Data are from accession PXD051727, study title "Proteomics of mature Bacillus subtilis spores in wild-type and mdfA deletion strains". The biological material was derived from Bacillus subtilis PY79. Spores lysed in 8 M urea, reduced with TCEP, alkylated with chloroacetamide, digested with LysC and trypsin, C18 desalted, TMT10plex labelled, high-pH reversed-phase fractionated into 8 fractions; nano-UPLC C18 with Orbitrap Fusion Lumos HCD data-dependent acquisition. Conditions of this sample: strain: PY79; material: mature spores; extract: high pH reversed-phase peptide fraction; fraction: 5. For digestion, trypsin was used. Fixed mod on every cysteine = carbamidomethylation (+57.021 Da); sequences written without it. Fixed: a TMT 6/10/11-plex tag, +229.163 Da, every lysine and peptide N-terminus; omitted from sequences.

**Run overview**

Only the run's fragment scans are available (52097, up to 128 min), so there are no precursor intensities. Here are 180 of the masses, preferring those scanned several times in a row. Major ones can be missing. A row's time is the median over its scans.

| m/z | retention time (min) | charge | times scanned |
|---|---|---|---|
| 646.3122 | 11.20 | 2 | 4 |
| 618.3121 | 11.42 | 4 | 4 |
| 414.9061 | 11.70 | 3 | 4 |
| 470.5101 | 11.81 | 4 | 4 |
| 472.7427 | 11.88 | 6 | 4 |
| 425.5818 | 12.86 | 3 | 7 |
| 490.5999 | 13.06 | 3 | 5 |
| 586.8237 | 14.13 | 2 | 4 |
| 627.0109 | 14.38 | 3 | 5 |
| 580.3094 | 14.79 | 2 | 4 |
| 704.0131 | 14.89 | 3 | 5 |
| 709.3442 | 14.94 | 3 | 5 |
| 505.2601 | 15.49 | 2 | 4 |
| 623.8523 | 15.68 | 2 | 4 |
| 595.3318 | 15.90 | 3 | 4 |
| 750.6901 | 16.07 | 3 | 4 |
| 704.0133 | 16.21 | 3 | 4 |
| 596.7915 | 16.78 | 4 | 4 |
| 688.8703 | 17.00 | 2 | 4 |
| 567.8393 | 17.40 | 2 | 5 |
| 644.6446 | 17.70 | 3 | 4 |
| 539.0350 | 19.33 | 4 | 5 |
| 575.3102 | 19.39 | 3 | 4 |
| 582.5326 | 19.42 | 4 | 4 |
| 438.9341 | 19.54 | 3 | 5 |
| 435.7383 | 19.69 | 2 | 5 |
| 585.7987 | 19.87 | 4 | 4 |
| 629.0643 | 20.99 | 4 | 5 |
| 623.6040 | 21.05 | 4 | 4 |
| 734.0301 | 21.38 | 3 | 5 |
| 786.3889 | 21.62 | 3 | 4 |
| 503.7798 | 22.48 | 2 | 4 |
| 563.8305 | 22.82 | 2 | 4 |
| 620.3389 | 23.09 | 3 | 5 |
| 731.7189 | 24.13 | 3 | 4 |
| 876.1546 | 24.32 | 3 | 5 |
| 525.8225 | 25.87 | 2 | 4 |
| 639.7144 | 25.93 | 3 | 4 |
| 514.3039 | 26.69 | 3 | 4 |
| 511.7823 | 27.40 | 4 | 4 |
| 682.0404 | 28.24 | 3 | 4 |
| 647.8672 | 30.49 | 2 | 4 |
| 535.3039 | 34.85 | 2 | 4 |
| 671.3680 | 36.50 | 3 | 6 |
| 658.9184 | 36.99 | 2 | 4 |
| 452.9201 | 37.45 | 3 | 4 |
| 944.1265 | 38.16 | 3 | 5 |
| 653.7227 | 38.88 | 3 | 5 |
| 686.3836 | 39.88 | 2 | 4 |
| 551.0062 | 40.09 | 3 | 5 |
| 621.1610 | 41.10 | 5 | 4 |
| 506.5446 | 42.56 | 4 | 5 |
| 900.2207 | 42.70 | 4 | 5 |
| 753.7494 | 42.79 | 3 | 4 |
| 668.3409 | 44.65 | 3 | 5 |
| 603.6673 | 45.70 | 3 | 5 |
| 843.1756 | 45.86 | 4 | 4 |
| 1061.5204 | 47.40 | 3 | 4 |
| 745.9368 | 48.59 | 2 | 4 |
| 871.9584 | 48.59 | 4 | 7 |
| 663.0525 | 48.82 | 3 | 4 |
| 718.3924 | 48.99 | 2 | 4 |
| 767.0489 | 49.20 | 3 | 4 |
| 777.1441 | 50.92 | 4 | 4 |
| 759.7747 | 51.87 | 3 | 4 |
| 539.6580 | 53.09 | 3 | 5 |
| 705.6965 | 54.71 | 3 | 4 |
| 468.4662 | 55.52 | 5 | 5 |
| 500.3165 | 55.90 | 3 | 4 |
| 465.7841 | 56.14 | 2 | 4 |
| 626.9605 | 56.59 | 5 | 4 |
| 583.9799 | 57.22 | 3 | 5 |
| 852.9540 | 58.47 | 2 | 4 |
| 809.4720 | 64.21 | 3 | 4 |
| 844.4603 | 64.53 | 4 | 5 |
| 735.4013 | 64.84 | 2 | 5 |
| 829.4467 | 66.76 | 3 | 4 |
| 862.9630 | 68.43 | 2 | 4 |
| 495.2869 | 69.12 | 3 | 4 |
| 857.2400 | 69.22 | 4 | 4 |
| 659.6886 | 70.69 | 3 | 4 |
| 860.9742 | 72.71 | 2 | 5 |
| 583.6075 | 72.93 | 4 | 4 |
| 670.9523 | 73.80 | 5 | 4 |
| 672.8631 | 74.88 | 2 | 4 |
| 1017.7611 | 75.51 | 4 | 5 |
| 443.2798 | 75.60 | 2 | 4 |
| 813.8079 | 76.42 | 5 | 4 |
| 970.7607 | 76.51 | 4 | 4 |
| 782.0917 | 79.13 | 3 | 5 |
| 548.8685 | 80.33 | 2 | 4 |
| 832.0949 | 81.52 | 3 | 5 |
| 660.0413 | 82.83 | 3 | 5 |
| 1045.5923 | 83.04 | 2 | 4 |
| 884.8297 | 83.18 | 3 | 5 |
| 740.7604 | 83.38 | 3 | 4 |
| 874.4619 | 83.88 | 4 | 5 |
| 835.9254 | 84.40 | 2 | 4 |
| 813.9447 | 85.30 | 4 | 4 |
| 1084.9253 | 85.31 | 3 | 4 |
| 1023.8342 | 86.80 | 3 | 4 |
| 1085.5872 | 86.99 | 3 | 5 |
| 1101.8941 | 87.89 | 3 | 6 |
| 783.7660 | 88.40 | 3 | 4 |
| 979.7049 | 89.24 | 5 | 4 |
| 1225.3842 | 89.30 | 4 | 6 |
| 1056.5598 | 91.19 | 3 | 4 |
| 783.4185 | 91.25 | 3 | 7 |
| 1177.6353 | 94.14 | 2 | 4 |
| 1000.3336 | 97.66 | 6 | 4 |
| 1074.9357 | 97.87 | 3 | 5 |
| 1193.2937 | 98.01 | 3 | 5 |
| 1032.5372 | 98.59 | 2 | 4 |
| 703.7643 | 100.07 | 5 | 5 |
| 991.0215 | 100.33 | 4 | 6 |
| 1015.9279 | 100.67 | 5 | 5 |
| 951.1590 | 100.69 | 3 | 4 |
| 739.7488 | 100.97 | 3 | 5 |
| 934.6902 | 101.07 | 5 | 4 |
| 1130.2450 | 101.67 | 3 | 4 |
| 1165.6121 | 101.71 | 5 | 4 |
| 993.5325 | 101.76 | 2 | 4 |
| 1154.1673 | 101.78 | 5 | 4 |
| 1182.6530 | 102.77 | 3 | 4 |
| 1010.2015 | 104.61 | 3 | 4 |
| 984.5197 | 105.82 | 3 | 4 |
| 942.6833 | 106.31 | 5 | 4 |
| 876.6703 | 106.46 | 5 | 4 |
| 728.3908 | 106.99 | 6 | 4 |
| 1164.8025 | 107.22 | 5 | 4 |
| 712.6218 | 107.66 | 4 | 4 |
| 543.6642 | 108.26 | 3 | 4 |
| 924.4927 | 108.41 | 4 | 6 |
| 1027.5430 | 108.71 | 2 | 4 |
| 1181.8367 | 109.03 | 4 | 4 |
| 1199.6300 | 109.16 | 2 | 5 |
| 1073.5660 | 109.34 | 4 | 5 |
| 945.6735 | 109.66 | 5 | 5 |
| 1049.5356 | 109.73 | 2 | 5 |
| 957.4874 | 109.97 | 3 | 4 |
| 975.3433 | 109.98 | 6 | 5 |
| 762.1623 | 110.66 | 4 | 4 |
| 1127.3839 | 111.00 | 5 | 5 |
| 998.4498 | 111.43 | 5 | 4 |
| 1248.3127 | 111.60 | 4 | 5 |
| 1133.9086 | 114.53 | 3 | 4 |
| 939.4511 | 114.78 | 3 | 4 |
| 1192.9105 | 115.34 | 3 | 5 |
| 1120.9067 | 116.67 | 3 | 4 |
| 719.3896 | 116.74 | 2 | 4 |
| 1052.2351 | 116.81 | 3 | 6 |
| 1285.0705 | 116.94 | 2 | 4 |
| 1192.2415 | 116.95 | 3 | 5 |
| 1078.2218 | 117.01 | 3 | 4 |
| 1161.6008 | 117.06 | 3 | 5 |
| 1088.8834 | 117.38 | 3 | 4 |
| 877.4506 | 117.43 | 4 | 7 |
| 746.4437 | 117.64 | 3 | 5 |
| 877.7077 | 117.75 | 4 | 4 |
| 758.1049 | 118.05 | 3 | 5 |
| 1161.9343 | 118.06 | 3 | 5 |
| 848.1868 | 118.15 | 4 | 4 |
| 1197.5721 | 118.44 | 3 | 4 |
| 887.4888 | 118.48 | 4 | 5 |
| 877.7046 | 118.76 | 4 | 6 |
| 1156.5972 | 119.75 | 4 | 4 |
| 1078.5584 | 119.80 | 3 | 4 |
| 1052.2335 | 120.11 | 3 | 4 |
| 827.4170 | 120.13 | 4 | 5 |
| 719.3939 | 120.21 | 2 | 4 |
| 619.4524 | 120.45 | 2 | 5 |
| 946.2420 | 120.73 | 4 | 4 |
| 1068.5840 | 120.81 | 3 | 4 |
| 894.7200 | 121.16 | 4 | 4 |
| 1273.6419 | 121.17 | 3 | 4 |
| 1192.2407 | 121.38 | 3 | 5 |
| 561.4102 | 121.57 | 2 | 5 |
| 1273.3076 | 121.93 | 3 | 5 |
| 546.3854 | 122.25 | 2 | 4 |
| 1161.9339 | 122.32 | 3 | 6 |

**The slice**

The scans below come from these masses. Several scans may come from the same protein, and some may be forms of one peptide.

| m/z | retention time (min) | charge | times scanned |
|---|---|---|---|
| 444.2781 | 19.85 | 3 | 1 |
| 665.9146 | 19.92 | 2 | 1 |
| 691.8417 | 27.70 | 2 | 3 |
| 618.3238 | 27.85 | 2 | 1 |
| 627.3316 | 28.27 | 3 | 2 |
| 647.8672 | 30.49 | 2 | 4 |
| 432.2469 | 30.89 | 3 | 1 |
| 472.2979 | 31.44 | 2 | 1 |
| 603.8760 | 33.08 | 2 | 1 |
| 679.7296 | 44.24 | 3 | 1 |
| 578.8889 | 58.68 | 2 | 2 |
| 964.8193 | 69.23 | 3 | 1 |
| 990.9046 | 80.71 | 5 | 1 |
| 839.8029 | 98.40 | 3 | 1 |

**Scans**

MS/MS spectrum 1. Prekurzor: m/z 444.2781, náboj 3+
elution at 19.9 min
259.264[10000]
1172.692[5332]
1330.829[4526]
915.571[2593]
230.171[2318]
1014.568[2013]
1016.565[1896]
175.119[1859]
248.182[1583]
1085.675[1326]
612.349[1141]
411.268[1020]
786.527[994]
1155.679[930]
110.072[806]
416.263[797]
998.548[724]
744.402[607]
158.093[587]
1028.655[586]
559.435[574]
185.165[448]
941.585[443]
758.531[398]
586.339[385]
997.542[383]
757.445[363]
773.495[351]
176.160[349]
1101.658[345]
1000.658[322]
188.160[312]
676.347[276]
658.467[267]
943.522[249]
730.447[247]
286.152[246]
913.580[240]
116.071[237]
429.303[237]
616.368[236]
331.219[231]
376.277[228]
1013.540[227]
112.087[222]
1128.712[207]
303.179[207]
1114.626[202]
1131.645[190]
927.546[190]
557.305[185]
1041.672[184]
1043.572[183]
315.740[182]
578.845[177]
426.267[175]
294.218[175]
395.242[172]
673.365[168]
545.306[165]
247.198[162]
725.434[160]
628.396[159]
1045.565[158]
Fragment ions: {"y(1) +R": 175.119, "y(3) +GA": 303.179, "y(4) +I": 416.263, "y(5) +E": 545.306, "y(6) +Q": 673.365, "y(7) +A": 744.402, "b(1)++ +K": 294.218, "b(2) +A": 658.467, "b(3) +Q": 786.527, "b(4) +E": 915.571, "b(5) +I": 1028.655, "b(6) +G": 1085.675, "y(1)-NH3": 158.093, "y(3)-NH3": 286.152, "a(1)": 559.435, "a(3)": 758.531, "a(5)": 1000.658, "precursor": 1330.829, "imm. R-NH3": 112.087, "cleaved tag": 230.171}
Rank 1: KAQEIGAR - 99%
Protein: L-cystine transport system permease protein TcyB (tcyB, P42200)

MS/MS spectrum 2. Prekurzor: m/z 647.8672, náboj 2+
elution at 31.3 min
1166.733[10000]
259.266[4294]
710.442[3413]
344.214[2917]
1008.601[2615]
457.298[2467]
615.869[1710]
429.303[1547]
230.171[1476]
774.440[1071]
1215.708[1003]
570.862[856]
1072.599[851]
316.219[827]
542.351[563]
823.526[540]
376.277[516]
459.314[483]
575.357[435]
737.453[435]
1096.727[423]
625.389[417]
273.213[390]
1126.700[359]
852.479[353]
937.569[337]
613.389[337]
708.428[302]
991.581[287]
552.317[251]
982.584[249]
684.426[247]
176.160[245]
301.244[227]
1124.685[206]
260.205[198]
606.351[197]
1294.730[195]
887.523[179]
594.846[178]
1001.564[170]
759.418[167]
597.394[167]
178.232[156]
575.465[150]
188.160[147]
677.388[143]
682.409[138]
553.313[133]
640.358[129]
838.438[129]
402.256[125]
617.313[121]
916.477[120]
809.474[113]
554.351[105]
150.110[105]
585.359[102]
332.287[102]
Fragment ions: {"y(1) +K": 376.277, "y(5)": 838.438, "b(1) +N": 344.214, "b(2) +L": 457.298, "b(3) +P": 554.351, "b(4) +A": 625.389, "y(2)-CH4SO": 459.314, "y(3)-CH4SO": 606.351, "y(4)-CH4SO": 677.388, "y(5)-CH4SO": 774.440, "y(6)-CH4SO": 887.523, "b(5)-CH4SO": 708.428, "a(1)": 316.219, "a(2)": 429.303, "a(4)": 597.394, "precursor-CH4SO++": 615.869, "precursor": 1294.730, "cleaved tag": 230.171}
Rank 1: NLPAM[+15.9949]M[+15.9949]K - 99%
Protein: Uncharacterized protein YqfQ (yqfQ, P54474)

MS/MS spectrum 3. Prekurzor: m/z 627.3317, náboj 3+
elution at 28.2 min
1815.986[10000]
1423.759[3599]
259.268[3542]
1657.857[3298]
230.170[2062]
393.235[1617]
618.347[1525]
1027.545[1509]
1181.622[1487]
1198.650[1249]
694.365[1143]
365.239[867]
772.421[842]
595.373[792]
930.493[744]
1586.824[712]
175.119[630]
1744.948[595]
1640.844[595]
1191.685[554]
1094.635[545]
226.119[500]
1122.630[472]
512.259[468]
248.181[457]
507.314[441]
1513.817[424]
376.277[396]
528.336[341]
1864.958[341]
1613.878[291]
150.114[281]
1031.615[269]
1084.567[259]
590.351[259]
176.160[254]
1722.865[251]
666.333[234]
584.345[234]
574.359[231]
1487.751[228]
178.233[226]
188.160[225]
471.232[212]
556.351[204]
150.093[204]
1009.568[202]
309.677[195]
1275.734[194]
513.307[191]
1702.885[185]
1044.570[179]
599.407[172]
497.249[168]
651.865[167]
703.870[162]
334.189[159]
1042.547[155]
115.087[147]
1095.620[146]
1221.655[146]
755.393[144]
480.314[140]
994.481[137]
Fragment ions: {"y(1) +R": 175.119, "y(13)": 1487.751, "b(1) +Y": 393.235, "b(3) +PQ": 618.347, "b(5) +PG": 772.421, "b(8) +PPR": 1122.630, "y(4)-NH3": 497.249, "y(6)-CH4SO": 694.365, "y(9)-CH4SO": 1044.570, "y(11)-CH4SO": 1198.650, "y(13)-CH4SO": 1423.759, "b(5)-NH3": 755.393, "b(12)-CH4SO": 1513.817, "a(1)": 365.239, "a(3)": 590.351, "a(8)": 1094.635, "cleaved tag": 230.170}
Rank 1: YPQPGPPRPM[+15.9949]PNQR - 70%
Protein: Uncharacterized protein YqfQ (yqfQ, P54474), if the peptide is right

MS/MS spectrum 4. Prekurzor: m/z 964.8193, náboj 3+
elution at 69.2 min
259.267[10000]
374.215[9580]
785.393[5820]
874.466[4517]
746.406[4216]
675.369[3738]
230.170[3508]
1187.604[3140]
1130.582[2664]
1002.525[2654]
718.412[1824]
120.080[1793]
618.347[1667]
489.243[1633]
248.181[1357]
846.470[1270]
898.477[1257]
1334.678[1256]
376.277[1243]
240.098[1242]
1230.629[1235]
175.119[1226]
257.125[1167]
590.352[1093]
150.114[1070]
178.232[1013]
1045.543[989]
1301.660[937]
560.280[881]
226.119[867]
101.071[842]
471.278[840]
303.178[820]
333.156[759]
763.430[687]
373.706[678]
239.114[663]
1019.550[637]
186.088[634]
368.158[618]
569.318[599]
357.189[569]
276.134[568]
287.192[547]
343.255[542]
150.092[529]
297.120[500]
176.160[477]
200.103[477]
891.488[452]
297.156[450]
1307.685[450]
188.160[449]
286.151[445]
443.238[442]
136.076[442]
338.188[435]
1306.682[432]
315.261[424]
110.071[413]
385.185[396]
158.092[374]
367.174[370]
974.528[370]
Fragment ions: {"y(1) +R": 175.119, "y(3) +GA": 303.178, "y(4) +A": 374.215, "y(5) +N[+0.9840]": 489.243, "y(6) +A": 560.280, "y(8) +PQ": 785.393, "y(9) +L": 898.477, "y(10) +F": 1045.543, "y(12) +GQ": 1230.629, "y(13) +A": 1301.660, "b(1) +G": 287.192, "b(3) +PS": 471.278, "b(4) +F": 618.347, "b(5) +G": 675.369, "b(6) +A": 746.406, "b(7) +Q": 874.466, "b(8) +Q": 1002.525, "b(9) +Q": 1130.582, "b(10) +G": 1187.604, "b(11) +F": 1334.678, "y(1)-NH3": 158.092, "y(3)-NH3": 286.151, "y(4)-NH3": 357.189, "a(4)": 590.352, "a(6)": 718.412, "a(7)": 846.470, "a(8)": 974.528, "a(11)": 1306.682, "int. QG": 186.088, "int. AQ": 200.103, "int. PQ": 226.119, "int. QQ": 257.125, "int. FQ": 276.134, "int. PQA": 297.156, "int. QGF": 333.156, "int. QQQ": 385.185, "imm. Q": 101.071, "imm. F": 120.080, "cleaved tag": 230.170, "a(11) isotope": 1307.685}
Rank 1: GPSFGAQQQGFQQAGQFLPQAN[+0.9840]AGAR as its M+1 isotope - 90%
Protein: Uncharacterized protein YqfQ (yqfQ, P54474)

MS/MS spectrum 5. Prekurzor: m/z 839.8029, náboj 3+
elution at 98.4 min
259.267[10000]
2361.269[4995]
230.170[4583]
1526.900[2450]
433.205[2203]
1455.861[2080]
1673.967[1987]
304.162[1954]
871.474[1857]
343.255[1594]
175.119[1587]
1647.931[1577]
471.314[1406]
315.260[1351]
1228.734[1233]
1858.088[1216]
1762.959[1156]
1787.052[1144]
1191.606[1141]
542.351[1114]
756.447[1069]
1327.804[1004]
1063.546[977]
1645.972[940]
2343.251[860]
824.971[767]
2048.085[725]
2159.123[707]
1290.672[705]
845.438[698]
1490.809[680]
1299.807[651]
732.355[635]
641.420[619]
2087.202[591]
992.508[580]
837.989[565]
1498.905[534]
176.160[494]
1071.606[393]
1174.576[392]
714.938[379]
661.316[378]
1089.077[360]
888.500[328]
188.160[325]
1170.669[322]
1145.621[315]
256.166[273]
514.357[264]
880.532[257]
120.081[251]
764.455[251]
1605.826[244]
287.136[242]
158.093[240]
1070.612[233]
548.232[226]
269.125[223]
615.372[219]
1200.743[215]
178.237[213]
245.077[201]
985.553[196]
Fragment ions: none made
Rank 1: unidentified
Seems to contain ions of: IQAVDDKVQAFLALDEER [z=3] - y(1) 175.119, y(2) 304.162, y(3) 433.205, b(2) 471.314, b(3) 542.351, y(4) 548.232, b(4) 641.420, y(5) 661.316, y(6) 732.355, b(5) 756.447, y(7) 845.438, b(6) 871.474, y(8) 992.508, y(9) 1063.546, y(10) 1191.606, b(7) 1228.734, y(11) 1290.672, b(8) 1327.804, b(9) 1455.861, b(10) 1526.900, y(12) 1647.931, b(11) 1673.967, y(13) 1762.959, b(12) 1787.052, b(13) 1858.088, y(16) 2048.085

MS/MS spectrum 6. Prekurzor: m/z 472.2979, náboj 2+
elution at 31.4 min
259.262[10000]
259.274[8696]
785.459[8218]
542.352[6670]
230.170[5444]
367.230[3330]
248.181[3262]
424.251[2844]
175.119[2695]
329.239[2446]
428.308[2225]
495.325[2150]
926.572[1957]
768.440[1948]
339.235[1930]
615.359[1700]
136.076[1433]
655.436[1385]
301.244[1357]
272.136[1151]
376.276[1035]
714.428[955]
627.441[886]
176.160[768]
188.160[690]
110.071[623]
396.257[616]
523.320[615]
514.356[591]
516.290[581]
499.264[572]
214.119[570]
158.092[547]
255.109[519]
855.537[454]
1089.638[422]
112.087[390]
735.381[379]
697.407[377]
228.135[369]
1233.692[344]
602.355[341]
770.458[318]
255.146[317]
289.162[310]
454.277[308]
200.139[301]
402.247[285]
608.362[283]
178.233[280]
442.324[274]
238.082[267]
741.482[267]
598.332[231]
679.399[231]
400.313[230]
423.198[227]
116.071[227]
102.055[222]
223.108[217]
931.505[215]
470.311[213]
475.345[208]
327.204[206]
Fragment ions: none made
Rank 1: unassigned

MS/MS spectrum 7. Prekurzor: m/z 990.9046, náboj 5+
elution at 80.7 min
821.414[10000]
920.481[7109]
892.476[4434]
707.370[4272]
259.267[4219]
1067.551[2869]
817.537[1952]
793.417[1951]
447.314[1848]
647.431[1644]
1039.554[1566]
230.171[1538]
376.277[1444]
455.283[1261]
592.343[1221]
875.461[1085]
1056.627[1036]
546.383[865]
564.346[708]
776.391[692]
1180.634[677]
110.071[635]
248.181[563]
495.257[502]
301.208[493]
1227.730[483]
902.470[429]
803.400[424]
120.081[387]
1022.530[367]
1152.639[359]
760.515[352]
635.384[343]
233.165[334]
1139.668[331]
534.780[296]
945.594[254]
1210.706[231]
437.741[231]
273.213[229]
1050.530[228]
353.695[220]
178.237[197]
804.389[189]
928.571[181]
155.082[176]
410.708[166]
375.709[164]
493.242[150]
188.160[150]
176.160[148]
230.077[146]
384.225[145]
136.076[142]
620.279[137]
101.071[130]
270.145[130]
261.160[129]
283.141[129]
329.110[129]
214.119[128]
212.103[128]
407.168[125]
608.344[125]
Fragment ions: none made
Rank 1: unassigned

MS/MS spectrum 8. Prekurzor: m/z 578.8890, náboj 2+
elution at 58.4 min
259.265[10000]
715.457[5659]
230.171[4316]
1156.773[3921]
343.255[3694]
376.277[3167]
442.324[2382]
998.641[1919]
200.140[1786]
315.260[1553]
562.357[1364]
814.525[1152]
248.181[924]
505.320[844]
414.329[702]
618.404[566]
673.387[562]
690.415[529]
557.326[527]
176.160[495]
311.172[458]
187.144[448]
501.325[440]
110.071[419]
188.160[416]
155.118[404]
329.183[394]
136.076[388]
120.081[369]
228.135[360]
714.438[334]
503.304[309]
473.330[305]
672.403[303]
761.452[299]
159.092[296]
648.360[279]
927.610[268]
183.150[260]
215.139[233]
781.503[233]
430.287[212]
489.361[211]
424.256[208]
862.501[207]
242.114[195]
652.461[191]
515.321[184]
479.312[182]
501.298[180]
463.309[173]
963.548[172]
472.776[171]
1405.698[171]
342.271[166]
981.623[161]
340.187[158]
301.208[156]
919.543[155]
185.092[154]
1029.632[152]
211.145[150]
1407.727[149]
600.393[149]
Fragment ions: none made
Rank 1: no reliable match

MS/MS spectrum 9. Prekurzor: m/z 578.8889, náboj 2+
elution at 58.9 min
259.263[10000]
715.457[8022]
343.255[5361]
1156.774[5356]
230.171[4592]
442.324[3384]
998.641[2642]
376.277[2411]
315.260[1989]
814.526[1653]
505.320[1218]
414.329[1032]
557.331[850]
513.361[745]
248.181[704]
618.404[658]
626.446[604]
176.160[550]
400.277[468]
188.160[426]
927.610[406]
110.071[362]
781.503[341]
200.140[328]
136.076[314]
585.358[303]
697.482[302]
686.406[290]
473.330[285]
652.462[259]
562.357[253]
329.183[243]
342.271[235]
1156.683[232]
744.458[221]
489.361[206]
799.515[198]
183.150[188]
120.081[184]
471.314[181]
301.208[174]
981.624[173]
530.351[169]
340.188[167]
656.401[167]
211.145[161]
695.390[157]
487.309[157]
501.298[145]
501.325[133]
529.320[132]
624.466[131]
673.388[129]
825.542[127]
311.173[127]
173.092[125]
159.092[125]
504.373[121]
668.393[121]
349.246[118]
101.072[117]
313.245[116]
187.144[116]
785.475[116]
Fragment ions: none made
Rank 1: no peptide assigned

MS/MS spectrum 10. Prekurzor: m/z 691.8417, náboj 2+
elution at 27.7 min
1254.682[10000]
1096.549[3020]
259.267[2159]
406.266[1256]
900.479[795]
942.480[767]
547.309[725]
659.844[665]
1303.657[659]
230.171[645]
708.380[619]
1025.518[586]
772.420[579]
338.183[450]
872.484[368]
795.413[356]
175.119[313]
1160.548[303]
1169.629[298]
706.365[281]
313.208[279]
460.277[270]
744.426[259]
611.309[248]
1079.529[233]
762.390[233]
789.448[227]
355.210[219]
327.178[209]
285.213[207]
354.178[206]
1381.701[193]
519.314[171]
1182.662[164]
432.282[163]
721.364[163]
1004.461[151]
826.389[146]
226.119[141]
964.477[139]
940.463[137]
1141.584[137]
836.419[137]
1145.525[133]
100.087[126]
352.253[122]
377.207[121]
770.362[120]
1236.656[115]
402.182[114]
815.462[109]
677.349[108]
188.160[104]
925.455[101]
Fragment ions: {"y(1) +R": 175.119, "b(1) +M[+15.9949]": 377.207, "b(3) +FS": 611.309, "b(5) +PQ": 836.419, "b(6) +Q": 964.477, "y(3)-CH4SO": 355.210, "y(3)-NH3": 402.182, "y(6)-CH4SO": 708.380, "y(7)-CH4SO": 795.413, "y(8)-CH4SO": 942.480, "b(2)-CH4SO": 460.277, "b(3)-CH4SO": 547.309, "b(5)-CH4SO": 772.420, "b(6)-CH4SO": 900.479, "precursor-CH4SO++": 659.844, "cleaved tag": 230.171}
Rank 1: M[+15.9949]FSPQQPM[+15.9949]R - 90%
Protein: Uncharacterized protein YqfQ (yqfQ, P54474)

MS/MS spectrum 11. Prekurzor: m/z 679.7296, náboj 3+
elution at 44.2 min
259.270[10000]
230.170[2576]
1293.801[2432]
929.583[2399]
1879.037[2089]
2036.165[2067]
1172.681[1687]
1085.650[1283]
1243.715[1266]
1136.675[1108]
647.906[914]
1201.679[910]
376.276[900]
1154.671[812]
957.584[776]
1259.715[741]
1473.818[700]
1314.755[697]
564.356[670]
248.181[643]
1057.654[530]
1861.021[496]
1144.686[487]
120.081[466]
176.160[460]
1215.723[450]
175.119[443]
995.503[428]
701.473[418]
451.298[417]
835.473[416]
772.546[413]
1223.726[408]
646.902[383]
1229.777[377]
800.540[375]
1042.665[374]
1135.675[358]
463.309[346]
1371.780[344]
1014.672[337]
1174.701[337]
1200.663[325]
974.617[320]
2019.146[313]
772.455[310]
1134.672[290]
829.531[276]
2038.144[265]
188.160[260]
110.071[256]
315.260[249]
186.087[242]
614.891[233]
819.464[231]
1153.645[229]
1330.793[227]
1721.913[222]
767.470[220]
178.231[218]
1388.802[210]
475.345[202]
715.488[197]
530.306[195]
Fragment ions: {"y(1) +K": 376.276, "y(2) +S": 463.309, "y(3) +T": 564.356, "y(6) +GVD": 835.473, "y(7) +C": 995.503, "b(2) +NK": 701.473, "b(3) +V": 800.540, "b(4) +E": 929.583, "b(5) +I": 1042.665, "b(7) +CG": 1259.715, "b(9) +VD": 1473.818, "a(3)": 772.546, "a(5)": 1014.672, "cleaved tag": 230.170}
Rank 1: NKVEICGVDTSK - 90%
Protein: RNA polymerase sigma-G factor (sigG, P19940)

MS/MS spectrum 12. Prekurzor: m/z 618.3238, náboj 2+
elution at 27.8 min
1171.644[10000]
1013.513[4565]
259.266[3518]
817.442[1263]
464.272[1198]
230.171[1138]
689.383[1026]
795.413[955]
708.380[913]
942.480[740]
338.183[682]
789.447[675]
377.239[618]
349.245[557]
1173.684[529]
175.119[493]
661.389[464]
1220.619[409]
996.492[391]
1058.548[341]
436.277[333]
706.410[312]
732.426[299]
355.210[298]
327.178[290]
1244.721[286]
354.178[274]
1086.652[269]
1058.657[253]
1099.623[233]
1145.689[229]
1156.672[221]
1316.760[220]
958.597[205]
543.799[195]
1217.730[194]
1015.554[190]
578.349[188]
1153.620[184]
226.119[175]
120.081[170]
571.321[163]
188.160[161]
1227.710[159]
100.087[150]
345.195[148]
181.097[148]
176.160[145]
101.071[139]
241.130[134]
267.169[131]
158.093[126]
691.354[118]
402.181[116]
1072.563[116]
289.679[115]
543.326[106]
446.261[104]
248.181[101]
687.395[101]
Against scan 10, the neutral mass is about 147.04 Da lighter. The peaks in common include scan 10's y(1). Moved by the same mass: that scan's b(3) to 464.272 (b(2) here), b(5) to 689.383 (b(4) here), b(6) to 817.442 (b(5) here).
Fragment ions: {"y(1) +R": 175.119, "b(1) +F": 377.239, "b(2) +S": 464.272, "b(4) +PQ": 689.383, "b(5) +Q": 817.442, "y(1)-NH3": 158.093, "y(3)-CH4SO": 355.210, "y(3)-NH3": 402.181, "y(6)-CH4SO": 708.380, "y(7)-CH4SO": 795.413, "b(2)-H2O": 446.261, "a(1)": 349.245, "a(2)": 436.277, "a(4)": 661.389, "a(5)": 789.447, "imm. Q": 101.071, "imm. F": 120.081, "cleaved tag": 230.171}
Rank 1: FSPQQPM[+15.9949]R - 85%
Protein: Uncharacterized protein YqfQ (yqfQ, P54474)

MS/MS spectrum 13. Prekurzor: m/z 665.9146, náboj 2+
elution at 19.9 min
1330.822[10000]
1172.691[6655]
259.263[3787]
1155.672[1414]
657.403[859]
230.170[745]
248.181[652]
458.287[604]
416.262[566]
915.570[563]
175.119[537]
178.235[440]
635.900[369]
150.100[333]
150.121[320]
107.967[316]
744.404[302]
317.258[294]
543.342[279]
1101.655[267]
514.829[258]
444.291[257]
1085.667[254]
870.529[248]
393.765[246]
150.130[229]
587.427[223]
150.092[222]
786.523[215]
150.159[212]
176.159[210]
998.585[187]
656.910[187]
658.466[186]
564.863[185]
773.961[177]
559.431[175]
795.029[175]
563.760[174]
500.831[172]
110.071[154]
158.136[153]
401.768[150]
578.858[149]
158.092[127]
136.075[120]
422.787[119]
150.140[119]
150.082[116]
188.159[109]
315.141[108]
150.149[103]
Same neutral mass as scan 1, in a different charge state and at about the same time. The peaks in common include that scan's b(2), b(3), b(4), b(6), y(1), y(4) and y(7).
Fragment ions: {"y(1) +R": 175.119, "y(4) +IGA": 416.262, "y(7) +AQE": 744.404, "b(1) +K": 587.427, "b(2) +A": 658.466, "b(3) +Q": 786.523, "b(4) +E": 915.570, "b(4)++": 458.287, "b(5)++ +I": 514.829, "b(6) +G": 1085.667, "b(6)++": 543.342, "b(7)++ +A": 578.858, "y(1)-NH3": 158.092, "a(1)": 559.431, "precursor-H2O++": 656.910, "precursor-NH3++": 657.403, "precursor": 1330.822, "cleaved tag": 230.170}
Rank 1: KAQEIGAR - 99%
Protein: L-cystine transport system permease protein TcyB (tcyB, P42200)

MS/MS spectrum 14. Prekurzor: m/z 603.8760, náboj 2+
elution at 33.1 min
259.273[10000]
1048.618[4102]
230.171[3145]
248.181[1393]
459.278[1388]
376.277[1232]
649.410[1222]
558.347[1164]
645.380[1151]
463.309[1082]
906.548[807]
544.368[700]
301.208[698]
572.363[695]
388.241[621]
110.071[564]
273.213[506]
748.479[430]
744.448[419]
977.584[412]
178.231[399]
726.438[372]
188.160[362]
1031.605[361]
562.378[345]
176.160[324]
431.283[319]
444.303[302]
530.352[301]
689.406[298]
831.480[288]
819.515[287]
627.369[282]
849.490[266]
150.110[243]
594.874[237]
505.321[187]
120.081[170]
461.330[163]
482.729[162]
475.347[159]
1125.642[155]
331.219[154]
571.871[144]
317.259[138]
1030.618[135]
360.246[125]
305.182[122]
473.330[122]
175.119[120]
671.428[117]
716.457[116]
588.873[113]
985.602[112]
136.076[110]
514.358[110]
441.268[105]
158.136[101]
Fragment ions: {"y(1) +K": 376.277, "y(2) +S": 463.309, "y(3) +V": 562.378, "y(4) +S": 649.410, "y(5) +V": 748.479, "y(6) +A": 819.515, "y(7) +S": 906.548, "b(1) +A": 301.208, "b(2) +S": 388.241, "b(3) +A": 459.278, "b(4) +V": 558.347, "b(5) +S": 645.380, "b(6) +V": 744.448, "b(7) +S": 831.480, "y(3)-H2O": 544.368, "b(3)-H2O": 441.268, "b(5)-H2O": 627.369, "b(6)-H2O": 726.438, "a(1)": 273.213, "a(2)": 360.246, "a(3)": 431.283, "a(4)": 530.352, "a(6)": 716.457, "precursor-H2O++": 594.874, "cleaved tag": 230.171}
Rank 1: ASAVSVSK - 99%
Protein: PTS system fructose-specific EIIB component (levE, P26380)

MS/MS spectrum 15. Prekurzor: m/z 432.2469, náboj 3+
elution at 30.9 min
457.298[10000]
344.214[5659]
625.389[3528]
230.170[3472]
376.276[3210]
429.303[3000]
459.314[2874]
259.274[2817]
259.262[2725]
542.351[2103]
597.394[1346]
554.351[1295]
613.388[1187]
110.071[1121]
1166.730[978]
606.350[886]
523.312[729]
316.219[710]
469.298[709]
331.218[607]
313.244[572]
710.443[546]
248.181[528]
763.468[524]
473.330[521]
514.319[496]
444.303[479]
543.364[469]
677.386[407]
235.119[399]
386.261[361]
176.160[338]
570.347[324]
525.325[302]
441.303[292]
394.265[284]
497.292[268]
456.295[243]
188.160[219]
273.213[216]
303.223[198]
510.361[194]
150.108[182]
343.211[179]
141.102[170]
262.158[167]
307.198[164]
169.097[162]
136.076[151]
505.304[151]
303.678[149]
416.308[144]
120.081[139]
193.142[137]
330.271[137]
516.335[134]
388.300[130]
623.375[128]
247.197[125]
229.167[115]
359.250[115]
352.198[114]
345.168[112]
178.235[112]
Same neutral mass as scan 2, in a different charge state and at about the same time. The peaks in common include that scan's b(1), b(2), b(3), b(4) and y(1).
Fragment ions: {"y(1) +K": 376.276, "y(2) +M[+15.9949]": 523.312, "y(2)++": 262.158, "b(1) +N": 344.214, "b(2) +L": 457.298, "b(3) +P": 554.351, "b(4) +A": 625.389, "y(1)-NH3": 359.250, "y(2)-CH4SO": 459.314, "y(2)-H2O": 505.304, "y(3)-CH4SO": 606.350, "y(4)-CH4SO": 677.386, "a(1)": 316.219, "a(2)": 429.303, "a(4)": 597.394, "int. PA-CO": 141.102, "int. PA": 169.097, "cleaved tag": 230.170}
Rank 1: NLPAM[+15.9949]M[+15.9949]K - 99%
Protein: Uncharacterized protein YqfQ (yqfQ, P54474)

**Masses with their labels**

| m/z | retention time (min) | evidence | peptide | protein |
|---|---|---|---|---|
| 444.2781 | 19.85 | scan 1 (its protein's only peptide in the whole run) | KAQEIGAR | tcyB (rests on one peptide) |
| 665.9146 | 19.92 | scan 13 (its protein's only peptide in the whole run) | KAQEIGAR | tcyB (rests on one peptide) |
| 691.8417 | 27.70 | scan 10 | M[+15.9949]FSPQQPM[+15.9949]R | yqfQ |
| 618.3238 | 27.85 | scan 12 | FSPQQPM[+15.9949]R | yqfQ |
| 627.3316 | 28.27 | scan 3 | YPQPGPPRPM[+15.9949]PNQR (uncertain) | yqfQ, if the peptide is right |
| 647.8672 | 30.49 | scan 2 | NLPAM[+15.9949]M[+15.9949]K | yqfQ |
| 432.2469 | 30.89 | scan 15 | NLPAM[+15.9949]M[+15.9949]K | yqfQ |
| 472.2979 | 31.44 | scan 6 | unknown | - |
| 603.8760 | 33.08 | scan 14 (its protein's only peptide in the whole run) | ASAVSVSK | levE (rests on one peptide) |
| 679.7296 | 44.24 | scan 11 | NKVEICGVDTSK | sigG |
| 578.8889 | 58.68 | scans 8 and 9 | unknown | - |
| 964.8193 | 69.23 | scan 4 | GPSFGAQQQGFQQAGQFLPQAN[+0.9840]AGAR as its M+1 isotope | yqfQ |
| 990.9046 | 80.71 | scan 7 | unknown | - |
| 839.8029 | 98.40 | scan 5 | unknown | - |

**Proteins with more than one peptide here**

- Scans 2, 4, 10, 12 and 15: 4 peptides of Uncharacterized protein YqfQ (yqfQ, P54474). These scans cover residues 1-9, 35-60 and 146-152 of its 247 residues. Scan 3 may belong here too.